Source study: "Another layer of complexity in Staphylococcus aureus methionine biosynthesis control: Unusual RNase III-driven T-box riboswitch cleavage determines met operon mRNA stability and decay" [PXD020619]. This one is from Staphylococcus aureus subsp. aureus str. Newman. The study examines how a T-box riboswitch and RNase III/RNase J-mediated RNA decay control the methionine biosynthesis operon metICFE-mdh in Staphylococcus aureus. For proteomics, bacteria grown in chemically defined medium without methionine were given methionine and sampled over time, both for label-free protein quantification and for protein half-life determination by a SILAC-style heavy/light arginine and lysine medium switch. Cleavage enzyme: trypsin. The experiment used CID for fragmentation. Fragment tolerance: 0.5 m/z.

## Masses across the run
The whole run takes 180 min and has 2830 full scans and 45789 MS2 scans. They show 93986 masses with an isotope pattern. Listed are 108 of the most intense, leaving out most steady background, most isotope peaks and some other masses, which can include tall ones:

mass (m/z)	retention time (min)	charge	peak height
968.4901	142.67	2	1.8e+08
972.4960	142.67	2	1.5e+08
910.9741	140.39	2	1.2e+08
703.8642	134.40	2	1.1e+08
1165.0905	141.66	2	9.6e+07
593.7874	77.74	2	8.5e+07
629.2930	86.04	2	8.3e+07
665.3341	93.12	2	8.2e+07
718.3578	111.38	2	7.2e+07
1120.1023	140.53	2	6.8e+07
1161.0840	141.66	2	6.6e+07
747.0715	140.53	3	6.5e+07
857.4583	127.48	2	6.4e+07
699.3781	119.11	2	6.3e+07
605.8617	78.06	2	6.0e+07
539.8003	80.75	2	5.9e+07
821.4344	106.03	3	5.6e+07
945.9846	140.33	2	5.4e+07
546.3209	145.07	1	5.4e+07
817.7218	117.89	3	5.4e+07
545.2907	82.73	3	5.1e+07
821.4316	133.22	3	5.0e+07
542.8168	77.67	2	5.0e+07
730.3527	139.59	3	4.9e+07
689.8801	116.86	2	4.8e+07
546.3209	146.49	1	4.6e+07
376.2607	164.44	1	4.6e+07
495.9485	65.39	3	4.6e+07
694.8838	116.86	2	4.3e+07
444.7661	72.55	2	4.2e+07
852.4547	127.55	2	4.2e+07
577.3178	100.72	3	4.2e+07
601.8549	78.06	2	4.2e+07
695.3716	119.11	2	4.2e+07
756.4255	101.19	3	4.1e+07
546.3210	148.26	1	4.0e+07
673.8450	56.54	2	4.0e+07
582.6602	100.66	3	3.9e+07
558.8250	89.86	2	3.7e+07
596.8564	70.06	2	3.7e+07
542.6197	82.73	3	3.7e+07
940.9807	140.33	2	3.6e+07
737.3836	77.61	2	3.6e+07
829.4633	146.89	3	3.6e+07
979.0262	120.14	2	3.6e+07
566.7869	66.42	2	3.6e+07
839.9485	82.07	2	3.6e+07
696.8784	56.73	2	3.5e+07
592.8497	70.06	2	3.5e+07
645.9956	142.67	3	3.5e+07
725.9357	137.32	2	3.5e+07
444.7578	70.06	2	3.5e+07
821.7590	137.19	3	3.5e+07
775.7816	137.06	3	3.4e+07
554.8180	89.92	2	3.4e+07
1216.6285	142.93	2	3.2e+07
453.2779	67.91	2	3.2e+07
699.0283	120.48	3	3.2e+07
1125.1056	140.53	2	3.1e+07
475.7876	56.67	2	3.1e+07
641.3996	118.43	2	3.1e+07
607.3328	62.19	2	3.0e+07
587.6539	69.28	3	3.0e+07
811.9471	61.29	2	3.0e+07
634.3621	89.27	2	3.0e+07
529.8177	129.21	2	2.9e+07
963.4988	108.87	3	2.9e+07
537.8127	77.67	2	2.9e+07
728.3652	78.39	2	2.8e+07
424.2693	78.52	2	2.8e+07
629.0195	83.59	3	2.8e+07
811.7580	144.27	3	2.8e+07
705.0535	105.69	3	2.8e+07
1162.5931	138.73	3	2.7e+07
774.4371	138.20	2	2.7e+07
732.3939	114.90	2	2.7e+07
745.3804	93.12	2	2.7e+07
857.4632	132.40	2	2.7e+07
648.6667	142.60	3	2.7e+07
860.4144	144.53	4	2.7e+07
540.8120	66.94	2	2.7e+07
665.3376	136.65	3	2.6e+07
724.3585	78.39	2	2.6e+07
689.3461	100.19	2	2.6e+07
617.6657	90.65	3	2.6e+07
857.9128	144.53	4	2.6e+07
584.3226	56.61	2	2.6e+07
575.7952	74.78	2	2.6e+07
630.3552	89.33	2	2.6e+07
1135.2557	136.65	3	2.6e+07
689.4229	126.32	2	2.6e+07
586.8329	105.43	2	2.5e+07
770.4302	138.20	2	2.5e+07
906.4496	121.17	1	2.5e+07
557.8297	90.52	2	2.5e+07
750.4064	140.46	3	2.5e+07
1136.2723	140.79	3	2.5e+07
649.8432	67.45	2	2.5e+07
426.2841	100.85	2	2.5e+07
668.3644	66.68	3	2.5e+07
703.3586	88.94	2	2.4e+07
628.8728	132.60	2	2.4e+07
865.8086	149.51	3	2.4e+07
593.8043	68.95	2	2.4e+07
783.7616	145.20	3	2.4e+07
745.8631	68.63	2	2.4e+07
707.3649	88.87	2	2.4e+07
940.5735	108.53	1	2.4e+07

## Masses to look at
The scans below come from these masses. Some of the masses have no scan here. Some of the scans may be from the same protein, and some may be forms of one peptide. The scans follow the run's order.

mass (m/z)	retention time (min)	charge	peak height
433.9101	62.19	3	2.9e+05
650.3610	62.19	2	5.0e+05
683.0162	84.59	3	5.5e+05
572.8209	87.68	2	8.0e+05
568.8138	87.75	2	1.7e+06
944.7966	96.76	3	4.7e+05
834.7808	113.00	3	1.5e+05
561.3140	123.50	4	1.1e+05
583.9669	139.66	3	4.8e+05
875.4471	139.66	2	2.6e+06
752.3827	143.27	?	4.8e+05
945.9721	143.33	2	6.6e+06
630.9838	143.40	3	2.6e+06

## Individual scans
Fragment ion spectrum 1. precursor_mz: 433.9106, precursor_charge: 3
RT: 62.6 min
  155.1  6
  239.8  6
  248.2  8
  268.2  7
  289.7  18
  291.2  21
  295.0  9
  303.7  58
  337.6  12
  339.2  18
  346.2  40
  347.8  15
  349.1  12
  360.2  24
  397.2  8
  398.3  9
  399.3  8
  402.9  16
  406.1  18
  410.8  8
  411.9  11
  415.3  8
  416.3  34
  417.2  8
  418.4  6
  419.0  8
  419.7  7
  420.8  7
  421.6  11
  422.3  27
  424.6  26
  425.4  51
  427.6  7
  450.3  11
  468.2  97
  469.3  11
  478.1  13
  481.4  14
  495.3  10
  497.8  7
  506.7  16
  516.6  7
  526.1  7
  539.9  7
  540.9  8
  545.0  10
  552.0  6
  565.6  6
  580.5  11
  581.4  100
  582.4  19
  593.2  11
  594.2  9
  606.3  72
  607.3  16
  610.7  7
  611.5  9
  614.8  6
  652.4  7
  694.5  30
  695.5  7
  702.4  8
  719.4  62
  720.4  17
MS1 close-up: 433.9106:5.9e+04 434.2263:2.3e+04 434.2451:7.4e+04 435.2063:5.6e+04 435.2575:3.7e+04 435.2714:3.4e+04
Top candidate: IQPIEAELNHK(+8)
Assignment confidence: 0.98
Alternative assignments: none
From: Replication-associated protein (SAP057A_006, D2J9I1)
Fragment assignments:
  155.1  6 "y1"
  239.8  6 "n/a"
  248.2  8 "n/a"
  268.2  7 "n/a"
  289.7  18 "n/a"
  291.2  21 "b5++"
  295.0  9 "n/a"
  303.7  58 "n/a"
  337.6  12 "n/a"
  339.2  18 "b3"
  346.2  40 "n/a"
  347.8  15 "n/a"
  349.1  12 "n/a"
  360.2  24 "y6++"
  397.2  8 "n/a"
  398.3  9 "n/a"
  399.3  8 "n/a"
  402.9  16 "n/a"
  406.1  18 "y3"
  410.8  8 "n/a"
  411.9  11 "n/a"
  415.3  8 "n/a"
  416.3  34 "n/a"
  417.2  8 "n/a"
  418.4  6 "n/a"
  419.0  8 "n/a"
  419.7  7 "n/a"
  420.8  7 "n/a"
  421.6  11 "n/a"
  422.3  27 "n/a"
  424.6  26 "y7++"
  425.4  51 "n/a"
  427.6  7 "n/a"
  450.3  11 "n/a"
  468.2  97 "n/a"
  469.3  11 "n/a"
  478.1  13 "n/a"
  481.4  14 "y8++"
  495.3  10 "n/a"
  497.8  7 "n/a"
  506.7  16 "n/a"
  516.6  7 "n/a"
  526.1  7 "n/a"
  539.9  7 "n/a"
  540.9  8 "n/a"
  545.0  10 "n/a"
  552.0  6 "n/a"
  565.6  6 "n/a"
  580.5  11 "n/a"
  581.4  100 "b5"
  582.4  19 "b5 M+1"
  593.2  11 "n/a"
  594.2  9 "n/a"
  606.3  72 "n/a"
  607.3  16 "n/a"
  610.7  7 "n/a"
  611.5  9 "n/a"
  614.8  6 "n/a"
  652.4  7 "b6"
  694.5  30 "n/a"
  695.5  7 "n/a"
  702.4  8 "n/a"
  719.4  62 "y6"
  720.4  17 "y6 M+1"

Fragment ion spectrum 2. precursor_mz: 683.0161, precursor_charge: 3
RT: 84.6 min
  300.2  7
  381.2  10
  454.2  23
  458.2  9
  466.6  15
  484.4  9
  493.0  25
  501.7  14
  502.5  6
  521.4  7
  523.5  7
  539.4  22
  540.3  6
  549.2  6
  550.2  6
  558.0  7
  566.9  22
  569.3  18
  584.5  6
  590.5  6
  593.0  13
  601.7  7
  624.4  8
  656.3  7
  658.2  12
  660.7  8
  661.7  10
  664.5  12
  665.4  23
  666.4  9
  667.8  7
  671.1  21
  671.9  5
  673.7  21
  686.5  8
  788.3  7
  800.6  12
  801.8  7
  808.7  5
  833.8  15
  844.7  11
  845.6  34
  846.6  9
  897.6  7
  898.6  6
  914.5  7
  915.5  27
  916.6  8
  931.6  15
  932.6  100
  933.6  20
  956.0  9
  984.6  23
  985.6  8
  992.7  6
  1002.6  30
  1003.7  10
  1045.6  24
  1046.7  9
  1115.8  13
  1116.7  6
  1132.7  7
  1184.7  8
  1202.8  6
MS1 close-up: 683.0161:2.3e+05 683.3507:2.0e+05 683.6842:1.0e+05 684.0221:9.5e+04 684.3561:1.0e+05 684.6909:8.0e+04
Top candidate: R(+10)VDGTFNDSLSYLDYK(+8)K(+8)
Assignment confidence: 0.99
Alternative assignments: none
From: Amino acid ABC transporter, amino acid-binding protein (NWMN_2313, A0A0H3KAB2)
Fragment assignments:
  300.2  7 "n/a"
  381.2  10 "b3"
  454.2  23 "y3"
  458.2  9 "b8++"
  466.6  15 "n/a"
  484.4  9 "n/a"
  493.0  25 "b9-H2O++"
  501.7  14 "b9++"
  502.5  6 "n/a"
  521.4  7 "b5-H2O"
  523.5  7 "y8++"
  539.4  22 "b5"
  540.3  6 "b5 M+1"
  549.2  6 "n/a"
  550.2  6 "n/a"
  558.0  7 "n/a"
  566.9  22 "y9++"
  569.3  18 "y4"
  584.5  6 "n/a"
  590.5  6 "n/a"
  593.0  13 "b11-H2O++"
  601.7  7 "n/a"
  624.4  8 "y10++"
  656.3  7 "n/a"
  658.2  12 "n/a"
  660.7  8 "n/a"
  661.7  10 "n/a"
  664.5  12 "y5-H2O"
  665.4  23 "y5-NH3"
  666.4  9 "y5-NH3 M+1"
  667.8  7 "n/a"
  671.1  21 "n/a"
  671.9  5 "n/a"
  673.7  21 "n/a"
  686.5  8 "b6"
  788.3  7 "n/a"
  800.6  12 "b7"
  801.8  7 "n/a"
  808.7  5 "n/a"
  833.8  15 "y14++"
  844.7  11 "n/a"
  845.6  34 "y6"
  846.6  9 "y6 M+1"
  897.6  7 "n/a"
  898.6  6 "n/a"
  914.5  7 "n/a"
  915.5  27 "b8"
  916.6  8 "b8 M+1"
  931.6  15 "n/a"
  932.6  100 "y7"
  933.6  20 "y7 M+1"
  956.0  9 "n/a"
  984.6  23 "b9-H2O"
  985.6  8 "b9-H2O M+1"
  992.7  6 "n/a"
  1002.6  30 "b9"
  1003.7  10 "b9 M+1"
  1045.6  24 "y8"
  1046.7  9 "y8 M+1"
  1115.8  13 "b10 or y9-NH3"
  1116.7  6 "n/a"
  1132.7  7 "y9"
  1184.7  8 "b11-H2O"
  1202.8  6 "b11"

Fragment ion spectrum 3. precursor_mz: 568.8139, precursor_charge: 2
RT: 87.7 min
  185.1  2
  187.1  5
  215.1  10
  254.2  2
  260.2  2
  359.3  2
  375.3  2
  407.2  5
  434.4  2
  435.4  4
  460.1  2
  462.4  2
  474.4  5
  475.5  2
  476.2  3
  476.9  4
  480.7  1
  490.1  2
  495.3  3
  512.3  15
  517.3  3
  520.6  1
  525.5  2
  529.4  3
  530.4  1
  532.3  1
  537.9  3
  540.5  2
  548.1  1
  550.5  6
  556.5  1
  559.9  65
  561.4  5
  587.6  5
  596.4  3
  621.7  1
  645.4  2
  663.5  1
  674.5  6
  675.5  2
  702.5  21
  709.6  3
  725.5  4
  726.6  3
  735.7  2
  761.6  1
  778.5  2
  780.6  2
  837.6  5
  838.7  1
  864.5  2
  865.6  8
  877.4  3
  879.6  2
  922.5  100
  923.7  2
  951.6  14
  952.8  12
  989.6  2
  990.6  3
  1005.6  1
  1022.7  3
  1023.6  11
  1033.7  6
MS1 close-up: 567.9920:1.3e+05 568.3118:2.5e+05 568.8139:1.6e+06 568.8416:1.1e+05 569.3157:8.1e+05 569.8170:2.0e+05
Top candidate: LTGYDIDVIK
Assignment confidence: 0.99
Alternative assignments: none
From: Amino acid ABC transporter, amino acid-binding protein (NWMN_2313, A0A0H3KAB2)
Fragment assignments:
  185.1  2 "n/a"
  187.1  5 "a2"
  215.1  10 "b2"
  254.2  2 "b3-H2O"
  260.2  2 "n/a"
  359.3  2 "y3"
  375.3  2 "n/a"
  407.2  5 "a4"
  434.4  2 "n/a"
  435.4  4 "b4"
  460.1  2 "n/a"
  462.4  2 "n/a"
  474.4  5 "y4"
  475.5  2 "y4 M+1"
  476.2  3 "n/a"
  476.9  4 "n/a"
  480.7  1 "n/a"
  490.1  2 "n/a"
  495.3  3 "n/a"
  512.3  15 "y9++"
  517.3  3 "n/a"
  520.6  1 "n/a"
  525.5  2 "n/a"
  529.4  3 "n/a"
  530.4  1 "n/a"
  532.3  1 "n/a"
  537.9  3 "n/a"
  540.5  2 "n/a"
  548.1  1 "n/a"
  550.5  6 "b5"
  556.5  1 "n/a"
  559.9  65 "prec-H2O++"
  561.4  5 "n/a"
  587.6  5 "y5"
  596.4  3 "n/a"
  621.7  1 "n/a"
  645.4  2 "n/a"
  663.5  1 "n/a"
  674.5  6 "n/a"
  675.5  2 "n/a"
  702.5  21 "y6"
  709.6  3 "n/a"
  725.5  4 "n/a"
  726.6  3 "n/a"
  735.7  2 "n/a"
  761.6  1 "n/a"
  778.5  2 "n/a"
  780.6  2 "n/a"
  837.6  5 "n/a"
  838.7  1 "n/a"
  864.5  2 "n/a"
  865.6  8 "y7"
  877.4  3 "b8"
  879.6  2 "n/a"
  922.5  100 "y8"
  923.7  2 "y8 M+1"
  951.6  14 "n/a"
  952.8  12 "n/a"
  989.6  2 "n/a"
  990.6  3 "b9"
  1005.6  1 "n/a"
  1022.7  3 "n/a"
  1023.6  11 "y9"
  1033.7  6 "n/a"

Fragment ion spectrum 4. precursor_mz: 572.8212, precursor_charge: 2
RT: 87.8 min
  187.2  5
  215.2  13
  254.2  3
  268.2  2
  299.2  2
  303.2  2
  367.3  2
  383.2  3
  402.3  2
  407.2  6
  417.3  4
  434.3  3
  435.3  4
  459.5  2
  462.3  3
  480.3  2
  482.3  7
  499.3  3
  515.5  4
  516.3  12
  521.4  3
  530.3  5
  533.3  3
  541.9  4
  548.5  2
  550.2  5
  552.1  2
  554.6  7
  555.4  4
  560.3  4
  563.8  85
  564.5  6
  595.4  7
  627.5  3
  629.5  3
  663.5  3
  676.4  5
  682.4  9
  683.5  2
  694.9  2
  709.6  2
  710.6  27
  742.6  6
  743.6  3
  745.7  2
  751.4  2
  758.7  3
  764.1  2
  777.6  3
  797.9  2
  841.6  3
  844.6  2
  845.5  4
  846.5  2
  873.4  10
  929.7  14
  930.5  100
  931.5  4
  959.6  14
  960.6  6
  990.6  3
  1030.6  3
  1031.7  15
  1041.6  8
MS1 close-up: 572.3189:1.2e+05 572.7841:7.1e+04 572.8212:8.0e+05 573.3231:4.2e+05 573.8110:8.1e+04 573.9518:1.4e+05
Against scan 3, the neutral mass is about 8.01 Da heavier. The peaks in common include scan 3's b2, b4, b5 and b9. Moved by the same mass: scan 3's y3 to 367.3, y4 to 482.3, y5 to 595.4, y6 to 710.6, y7 to 873.4.
Top candidate: LTGYDIDVIK(+8)
Assignment confidence: 0.99
Alternative assignments: none
From: Amino acid ABC transporter, amino acid-binding protein (NWMN_2313, A0A0H3KAB2)
Fragment assignments:
  187.2  5 "a2"
  215.2  13 "b2"
  254.2  3 "b3-H2O"
  268.2  2 "y2"
  299.2  2 "n/a"
  303.2  2 "n/a"
  367.3  2 "y3"
  383.2  3 "n/a"
  402.3  2 "n/a"
  407.2  6 "a4"
  417.3  4 "b4-H2O"
  434.3  3 "n/a"
  435.3  4 "b4"
  459.5  2 "n/a"
  462.3  3 "n/a"
  480.3  2 "n/a"
  482.3  7 "y4"
  499.3  3 "n/a"
  515.5  4 "n/a"
  516.3  12 "y9++"
  521.4  3 "n/a"
  530.3  5 "n/a"
  533.3  3 "n/a"
  541.9  4 "n/a"
  548.5  2 "n/a"
  550.2  5 "b5"
  552.1  2 "n/a"
  554.6  7 "n/a"
  555.4  4 "n/a"
  560.3  4 "n/a"
  563.8  85 "prec-H2O++"
  564.5  6 "n/a"
  595.4  7 "y5"
  627.5  3 "n/a"
  629.5  3 "n/a"
  663.5  3 "b6"
  676.4  5 "n/a"
  682.4  9 "n/a"
  683.5  2 "n/a"
  694.9  2 "n/a"
  709.6  2 "n/a"
  710.6  27 "y6"
  742.6  6 "n/a"
  743.6  3 "n/a"
  745.7  2 "n/a"
  751.4  2 "n/a"
  758.7  3 "n/a"
  764.1  2 "n/a"
  777.6  3 "n/a"
  797.9  2 "n/a"
  841.6  3 "n/a"
  844.6  2 "n/a"
  845.5  4 "n/a"
  846.5  2 "n/a"
  873.4  10 "y7"
  929.7  14 "n/a"
  930.5  100 "y8"
  931.5  4 "y8 M+1"
  959.6  14 "n/a"
  960.6  6 "n/a"
  990.6  3 "b9"
  1030.6  3 "n/a"
  1031.7  15 "y9"
  1041.6  8 "n/a"

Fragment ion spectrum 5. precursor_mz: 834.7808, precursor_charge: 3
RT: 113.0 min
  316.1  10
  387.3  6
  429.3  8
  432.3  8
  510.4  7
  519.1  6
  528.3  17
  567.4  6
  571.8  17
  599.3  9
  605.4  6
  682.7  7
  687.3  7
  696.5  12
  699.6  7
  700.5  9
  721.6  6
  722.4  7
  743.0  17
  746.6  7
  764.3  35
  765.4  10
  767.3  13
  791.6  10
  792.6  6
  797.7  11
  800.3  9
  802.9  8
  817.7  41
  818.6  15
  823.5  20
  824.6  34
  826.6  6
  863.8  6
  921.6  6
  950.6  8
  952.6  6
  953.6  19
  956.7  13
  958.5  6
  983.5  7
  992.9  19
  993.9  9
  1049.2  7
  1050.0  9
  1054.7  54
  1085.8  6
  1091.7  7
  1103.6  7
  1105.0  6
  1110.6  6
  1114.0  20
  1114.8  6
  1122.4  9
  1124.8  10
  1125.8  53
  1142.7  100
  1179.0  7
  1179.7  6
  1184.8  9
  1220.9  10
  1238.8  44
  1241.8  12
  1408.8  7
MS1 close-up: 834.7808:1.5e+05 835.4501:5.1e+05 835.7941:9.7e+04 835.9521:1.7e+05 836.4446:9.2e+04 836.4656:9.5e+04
Top candidate: LYELSNHLLTINDIVPNKYDK
Assignment confidence: 0.99
Alternative assignments: none
From: DNA repair protein RecN (recN, A0A0H3KCW4)
Fragment assignments:
  316.1  10 "n/a"
  387.3  6 "n/a"
  429.3  8 "b7++"
  432.3  8 "y7++"
  510.4  7 "n/a"
  519.1  6 "b4"
  528.3  17 "n/a"
  567.4  6 "n/a"
  571.8  17 "n/a"
  599.3  9 "n/a"
  605.4  6 "n/a"
  682.7  7 "n/a"
  687.3  7 "n/a"
  696.5  12 "n/a"
  699.6  7 "n/a"
  700.5  9 "n/a"
  721.6  6 "n/a"
  722.4  7 "n/a"
  743.0  17 "y19+++"
  746.6  7 "n/a"
  764.3  35 "y6"
  765.4  10 "y6 M+1"
  767.3  13 "y13++"
  791.6  10 "n/a"
  792.6  6 "n/a"
  797.7  11 "n/a"
  800.3  9 "n/a"
  802.9  8 "n/a"
  817.7  41 "n/a"
  818.6  15 "n/a"
  823.5  20 "y14++"
  824.6  34 "n/a"
  826.6  6 "n/a"
  863.8  6 "n/a"
  921.6  6 "n/a"
  950.6  8 "n/a"
  952.6  6 "b8-H2O"
  953.6  19 "n/a"
  956.7  13 "n/a"
  958.5  6 "y8-H2O"
  983.5  7 "n/a"
  992.9  19 "y17++"
  993.9  9 "n/a"
  1049.2  7 "y18++"
  1050.0  9 "n/a"
  1054.7  54 "n/a"
  1085.8  6 "n/a"
  1091.7  7 "y9"
  1103.6  7 "n/a"
  1105.0  6 "n/a"
  1110.6  6 "n/a"
  1114.0  20 "y19++"
  1114.8  6 "n/a"
  1122.4  9 "n/a"
  1124.8  10 "n/a"
  1125.8  53 "n/a"
  1142.7  100 "n/a"
  1179.0  7 "n/a"
  1179.7  6 "n/a"
  1184.8  9 "b10"
  1220.9  10 "n/a"
  1238.8  44 "n/a"
  1241.8  12 "n/a"
  1408.8  7 "n/a"

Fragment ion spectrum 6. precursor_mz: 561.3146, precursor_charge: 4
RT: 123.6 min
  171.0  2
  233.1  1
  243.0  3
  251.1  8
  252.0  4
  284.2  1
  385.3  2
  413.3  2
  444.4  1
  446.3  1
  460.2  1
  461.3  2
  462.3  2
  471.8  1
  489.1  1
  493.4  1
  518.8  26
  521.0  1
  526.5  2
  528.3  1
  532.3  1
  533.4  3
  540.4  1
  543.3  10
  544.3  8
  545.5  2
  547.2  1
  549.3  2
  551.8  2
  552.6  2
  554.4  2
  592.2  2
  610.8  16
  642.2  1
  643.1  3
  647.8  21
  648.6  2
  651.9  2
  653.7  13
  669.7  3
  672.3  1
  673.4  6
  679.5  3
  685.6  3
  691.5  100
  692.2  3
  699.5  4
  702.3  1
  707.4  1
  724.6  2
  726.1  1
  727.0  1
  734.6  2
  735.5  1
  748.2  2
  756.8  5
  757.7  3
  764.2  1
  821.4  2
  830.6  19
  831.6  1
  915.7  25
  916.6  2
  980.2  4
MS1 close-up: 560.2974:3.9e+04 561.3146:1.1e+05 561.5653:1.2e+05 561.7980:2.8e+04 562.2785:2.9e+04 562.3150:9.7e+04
Top candidate: AVIEGIFDIDESK(+8)DAIHILK(+8)
Assignment confidence: 0.99
Alternative assignments: none
From: DNA repair protein RecN (recN, A0A0H3KCW4)
Fragment assignments:
  171.0  2 "n/a"
  233.1  1 "n/a"
  243.0  3 "n/a"
  251.1  8 "n/a"
  252.0  4 "n/a"
  284.2  1 "n/a"
  385.3  2 "n/a"
  413.3  2 "b4"
  444.4  1 "n/a"
  446.3  1 "n/a"
  460.2  1 "n/a"
  461.3  2 "n/a"
  462.3  2 "n/a"
  471.8  1 "n/a"
  489.1  1 "n/a"
  493.4  1 "n/a"
  518.8  26 "n/a"
  521.0  1 "n/a"
  526.5  2 "n/a"
  528.3  1 "n/a"
  532.3  1 "n/a"
  533.4  3 "n/a"
  540.4  1 "n/a"
  543.3  10 "n/a"
  544.3  8 "n/a"
  545.5  2 "n/a"
  547.2  1 "n/a"
  549.3  2 "n/a"
  551.8  2 "n/a"
  552.6  2 "n/a"
  554.4  2 "n/a"
  592.2  2 "n/a"
  610.8  16 "y16+++"
  642.2  1 "n/a"
  643.1  3 "y11++"
  647.8  21 "y17-H2O+++"
  648.6  2 "n/a"
  651.9  2 "n/a"
  653.7  13 "n/a"
  669.7  3 "n/a"
  672.3  1 "n/a"
  673.4  6 "n/a"
  679.5  3 "n/a"
  685.6  3 "n/a"
  691.5  100 "y18+++"
  692.2  3 "n/a"
  699.5  4 "y12++"
  702.3  1 "n/a"
  707.4  1 "n/a"
  724.6  2 "y19+++"
  726.1  1 "n/a"
  727.0  1 "n/a"
  734.6  2 "n/a"
  735.5  1 "n/a"
  748.2  2 "n/a"
  756.8  5 "y13++"
  757.7  3 "n/a"
  764.2  1 "n/a"
  821.4  2 "n/a"
  830.6  19 "y14++"
  831.6  1 "n/a"
  915.7  25 "y16++"
  916.6  2 "n/a"
  980.2  4 "y17++"

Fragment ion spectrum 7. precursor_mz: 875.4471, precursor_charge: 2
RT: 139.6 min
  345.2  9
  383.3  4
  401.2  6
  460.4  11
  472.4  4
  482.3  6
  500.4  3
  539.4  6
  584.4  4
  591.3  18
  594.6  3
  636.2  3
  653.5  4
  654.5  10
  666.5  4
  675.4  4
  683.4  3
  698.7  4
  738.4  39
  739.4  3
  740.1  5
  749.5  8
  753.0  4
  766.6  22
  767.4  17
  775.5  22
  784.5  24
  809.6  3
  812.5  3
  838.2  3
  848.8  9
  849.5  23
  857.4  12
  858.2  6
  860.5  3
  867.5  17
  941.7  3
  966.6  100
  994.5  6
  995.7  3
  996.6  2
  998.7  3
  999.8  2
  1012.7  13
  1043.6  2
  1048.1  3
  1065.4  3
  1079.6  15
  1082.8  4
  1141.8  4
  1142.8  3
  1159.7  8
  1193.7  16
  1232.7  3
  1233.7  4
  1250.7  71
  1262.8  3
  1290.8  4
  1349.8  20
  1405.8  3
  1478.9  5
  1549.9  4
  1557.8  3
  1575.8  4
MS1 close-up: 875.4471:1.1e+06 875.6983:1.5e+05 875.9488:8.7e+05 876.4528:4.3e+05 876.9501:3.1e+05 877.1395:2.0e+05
Top candidate: TVAEVGNIVEFMDGLR
Assignment confidence: 0.99
Alternative assignments: none
From: Uncharacterized protein (NWMN_0898, A0A0H3K791)
Fragment assignments:
  345.2  9 "y3"
  383.3  4 "b4-H2O"
  401.2  6 "b4"
  460.4  11 "y4"
  472.4  4 "a5"
  482.3  6 "b5-H2O"
  500.4  3 "b5"
  539.4  6 "b6-H2O"
  584.4  4 "n/a"
  591.3  18 "y5"
  594.6  3 "n/a"
  636.2  3 "n/a"
  653.5  4 "b7-H2O"
  654.5  10 "b7-NH3"
  666.5  4 "n/a"
  675.4  4 "y12++"
  683.4  3 "n/a"
  698.7  4 "n/a"
  738.4  39 "y6"
  739.4  3 "y6 M+1"
  740.1  5 "y13++"
  749.5  8 "n/a"
  753.0  4 "n/a"
  766.6  22 "y14-H2O++ or b8-H2O"
  767.4  17 "n/a"
  775.5  22 "y14++"
  784.5  24 "b8"
  809.6  3 "n/a"
  812.5  3 "n/a"
  838.2  3 "n/a"
  848.8  9 "n/a"
  849.5  23 "y7-H2O"
  857.4  12 "n/a"
  858.2  6 "n/a"
  860.5  3 "n/a"
  867.5  17 "y7"
  941.7  3 "n/a"
  966.6  100 "y8"
  994.5  6 "b10-H2O"
  995.7  3 "n/a"
  996.6  2 "n/a"
  998.7  3 "n/a"
  999.8  2 "n/a"
  1012.7  13 "b10"
  1043.6  2 "n/a"
  1048.1  3 "n/a"
  1065.4  3 "n/a"
  1079.6  15 "y9"
  1082.8  4 "n/a"
  1141.8  4 "b11-H2O"
  1142.8  3 "n/a"
  1159.7  8 "b11"
  1193.7  16 "y10"
  1232.7  3 "y11-H2O"
  1233.7  4 "y11-NH3"
  1250.7  71 "y11"
  1262.8  3 "n/a"
  1290.8  4 "b12"
  1349.8  20 "y12"
  1405.8  3 "b13"
  1478.9  5 "y13"
  1549.9  4 "y14"
  1557.8  3 "b15-H2O"
  1575.8  4 "b15"

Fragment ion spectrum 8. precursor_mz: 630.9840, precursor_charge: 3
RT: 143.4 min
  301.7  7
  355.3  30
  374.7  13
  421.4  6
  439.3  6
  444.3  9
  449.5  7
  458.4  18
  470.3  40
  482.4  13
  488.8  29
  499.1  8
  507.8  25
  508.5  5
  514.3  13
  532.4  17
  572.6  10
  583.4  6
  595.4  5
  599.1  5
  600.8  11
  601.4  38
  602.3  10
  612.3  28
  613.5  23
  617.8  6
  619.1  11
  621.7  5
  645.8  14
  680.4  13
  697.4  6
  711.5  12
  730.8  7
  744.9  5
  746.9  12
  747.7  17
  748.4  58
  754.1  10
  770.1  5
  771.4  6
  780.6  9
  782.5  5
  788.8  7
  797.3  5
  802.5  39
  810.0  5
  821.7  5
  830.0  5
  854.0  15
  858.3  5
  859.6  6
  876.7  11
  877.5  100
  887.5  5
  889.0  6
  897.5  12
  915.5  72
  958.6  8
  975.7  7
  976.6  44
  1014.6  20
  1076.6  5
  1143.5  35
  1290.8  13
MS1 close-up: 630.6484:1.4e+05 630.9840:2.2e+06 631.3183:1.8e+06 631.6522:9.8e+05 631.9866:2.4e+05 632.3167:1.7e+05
Top candidate: MTVAEVGNIVEFMDGLR(+10)
Assignment confidence: 0.99
Alternative assignments: none
From: Uncharacterized protein (NWMN_0898, A0A0H3K791)
Fragment assignments:
  301.7  7 "n/a"
  355.3  30 "y3"
  374.7  13 "n/a"
  421.4  6 "n/a"
  439.3  6 "y7++"
  444.3  9 "n/a"
  449.5  7 "b9-H2O++"
  458.4  18 "b9++"
  470.3  40 "y4"
  482.4  13 "n/a"
  488.8  29 "y8++"
  499.1  8 "n/a"
  507.8  25 "b10++"
  508.5  5 "n/a"
  514.3  13 "b5-H2O"
  532.4  17 "b5"
  572.6  10 "b11++"
  583.4  6 "y5-H2O"
  595.4  5 "n/a"
  599.1  5 "n/a"
  600.8  11 "n/a"
  601.4  38 "y5"
  602.3  10 "n/a"
  612.3  28 "n/a"
  613.5  23 "n/a"
  617.8  6 "n/a"
  619.1  11 "n/a"
  621.7  5 "n/a"
  645.8  14 "b12++"
  680.4  13 "y12++"
  697.4  6 "n/a"
  711.5  12 "b13++"
  730.8  7 "n/a"
  744.9  5 "y13++"
  746.9  12 "n/a"
  747.7  17 "n/a"
  748.4  58 "y6"
  754.1  10 "n/a"
  770.1  5 "n/a"
  771.4  6 "n/a"
  780.6  9 "y14++"
  782.5  5 "n/a"
  788.8  7 "n/a"
  797.3  5 "n/a"
  802.5  39 "b8"
  810.0  5 "n/a"
  821.7  5 "n/a"
  830.0  5 "y15++"
  854.0  15 "b16++"
  858.3  5 "n/a"
  859.6  6 "y7-H2O"
  876.7  11 "n/a"
  877.5  100 "y7"
  887.5  5 "n/a"
  889.0  6 "n/a"
  897.5  12 "b9-H2O"
  915.5  72 "b9"
  958.6  8 "y8-H2O"
  975.7  7 "n/a"
  976.6  44 "y8"
  1014.6  20 "b10"
  1076.6  5 "n/a"
  1143.5  35 "n/a"
  1290.8  13 "b12"

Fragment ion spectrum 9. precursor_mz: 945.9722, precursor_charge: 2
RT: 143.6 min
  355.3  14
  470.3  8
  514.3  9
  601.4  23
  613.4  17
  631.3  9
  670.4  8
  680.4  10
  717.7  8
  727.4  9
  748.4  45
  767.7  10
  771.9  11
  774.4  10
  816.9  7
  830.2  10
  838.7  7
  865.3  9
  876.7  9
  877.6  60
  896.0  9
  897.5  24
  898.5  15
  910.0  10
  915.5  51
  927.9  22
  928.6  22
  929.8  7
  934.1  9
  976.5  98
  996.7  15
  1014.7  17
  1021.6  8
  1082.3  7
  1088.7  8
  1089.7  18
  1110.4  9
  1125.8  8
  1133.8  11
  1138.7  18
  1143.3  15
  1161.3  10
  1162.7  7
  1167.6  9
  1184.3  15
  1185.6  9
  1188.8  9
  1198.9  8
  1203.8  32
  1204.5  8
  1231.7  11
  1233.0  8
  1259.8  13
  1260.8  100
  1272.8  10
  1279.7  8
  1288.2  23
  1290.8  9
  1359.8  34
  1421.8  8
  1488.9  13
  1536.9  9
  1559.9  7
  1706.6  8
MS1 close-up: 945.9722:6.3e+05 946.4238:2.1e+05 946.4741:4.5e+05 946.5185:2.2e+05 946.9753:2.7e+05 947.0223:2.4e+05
The same neutral mass as scan 8, in a different charge state and at about the same time. The peaks in common include that scan's y3, y4, y5, y6, y7, y8, y12++ and y15++.
Top candidate: MTVAEVGNIVEFMDGLR(+10)
Assignment confidence: 0.99
Alternative assignments: none
From: Uncharacterized protein (NWMN_0898, A0A0H3K791)
Fragment assignments:
  355.3  14 "y3"
  470.3  8 "y4"
  514.3  9 "b5-H2O"
  601.4  23 "y5"
  613.4  17 "b6-H2O"
  631.3  9 "b6"
  670.4  8 "b7-H2O"
  680.4  10 "y12++"
  717.7  8 "n/a"
  727.4  9 "n/a"
  748.4  45 "y6"
  767.7  10 "n/a"
  771.9  11 "n/a"
  774.4  10 "n/a"
  816.9  7 "n/a"
  830.2  10 "y15++"
  838.7  7 "n/a"
  865.3  9 "n/a"
  876.7  9 "n/a"
  877.6  60 "y7"
  896.0  9 "n/a"
  897.5  24 "b9-H2O"
  898.5  15 "b9-H2O M+1"
  910.0  10 "n/a"
  915.5  51 "b9"
  927.9  22 "n/a"
  928.6  22 "n/a"
  929.8  7 "n/a"
  934.1  9 "n/a"
  976.5  98 "y8"
  996.7  15 "b10-H2O"
  1014.7  17 "b10"
  1021.6  8 "n/a"
  1082.3  7 "n/a"
  1088.7  8 "n/a"
  1089.7  18 "y9"
  1110.4  9 "n/a"
  1125.8  8 "b11-H2O"
  1133.8  11 "n/a"
  1138.7  18 "n/a"
  1143.3  15 "n/a"
  1161.3  10 "n/a"
  1162.7  7 "n/a"
  1167.6  9 "n/a"
  1184.3  15 "n/a"
  1185.6  9 "n/a"
  1188.8  9 "n/a"
  1198.9  8 "n/a"
  1203.8  32 "y10"
  1204.5  8 "n/a"
  1231.7  11 "n/a"
  1233.0  8 "n/a"
  1259.8  13 "n/a"
  1260.8  100 "y11"
  1272.8  10 "b12-H2O"
  1279.7  8 "n/a"
  1288.2  23 "n/a"
  1290.8  9 "b12"
  1359.8  34 "y12"
  1421.8  8 "b13"
  1488.9  13 "y13"
  1536.9  9 "b14"
  1559.9  7 "y14"
  1706.6  8 "n/a"

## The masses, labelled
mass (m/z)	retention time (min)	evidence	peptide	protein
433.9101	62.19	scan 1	IQPIEAELNHK(+8)	Replication-associated protein (D2J9I1)
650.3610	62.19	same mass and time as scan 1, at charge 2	IQPIEAELNHK(+8)	Replication-associated protein (D2J9I1)
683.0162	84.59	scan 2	R(+10)VDGTFNDSLSYLDYK(+8)K(+8)	Amino acid ABC transporter, amino acid-binding protein (A0A0H3KAB2)
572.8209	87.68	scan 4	LTGYDIDVIK(+8)	Amino acid ABC transporter, amino acid-binding protein (A0A0H3KAB2)
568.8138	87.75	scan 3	LTGYDIDVIK	Amino acid ABC transporter, amino acid-binding protein (A0A0H3KAB2)
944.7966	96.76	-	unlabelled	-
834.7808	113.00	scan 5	LYELSNHLLTINDIVPNKYDK	recN
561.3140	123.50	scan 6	AVIEGIFDIDESK(+8)DAIHILK(+8)	recN
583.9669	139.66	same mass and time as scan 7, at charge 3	TVAEVGNIVEFMDGLR	Uncharacterized protein (A0A0H3K791)
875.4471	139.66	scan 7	TVAEVGNIVEFMDGLR	Uncharacterized protein (A0A0H3K791)
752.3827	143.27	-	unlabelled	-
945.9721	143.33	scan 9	MTVAEVGNIVEFMDGLR(+10)	Uncharacterized protein (A0A0H3K791)
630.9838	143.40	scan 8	MTVAEVGNIVEFMDGLR(+10)	Uncharacterized protein (A0A0H3K791)

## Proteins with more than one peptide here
- Scans 2, 3 and 4: 2 peptides of Amino acid ABC transporter, amino acid-binding protein (NWMN_2313, A0A0H3KAB2). These scans cover residues 55-64 and 179-195 of its 259 residues.
- Scans 5 and 6: 2 peptides of DNA repair protein RecN (recN, A0A0H3KCW4). These scans cover residues 62-81 and 247-267 of its 559 residues.
- Scans 7, 8 and 9: 2 peptides of Uncharacterized protein (NWMN_0898, A0A0H3K791). These scans cover residues 1-17 of its 58 residues.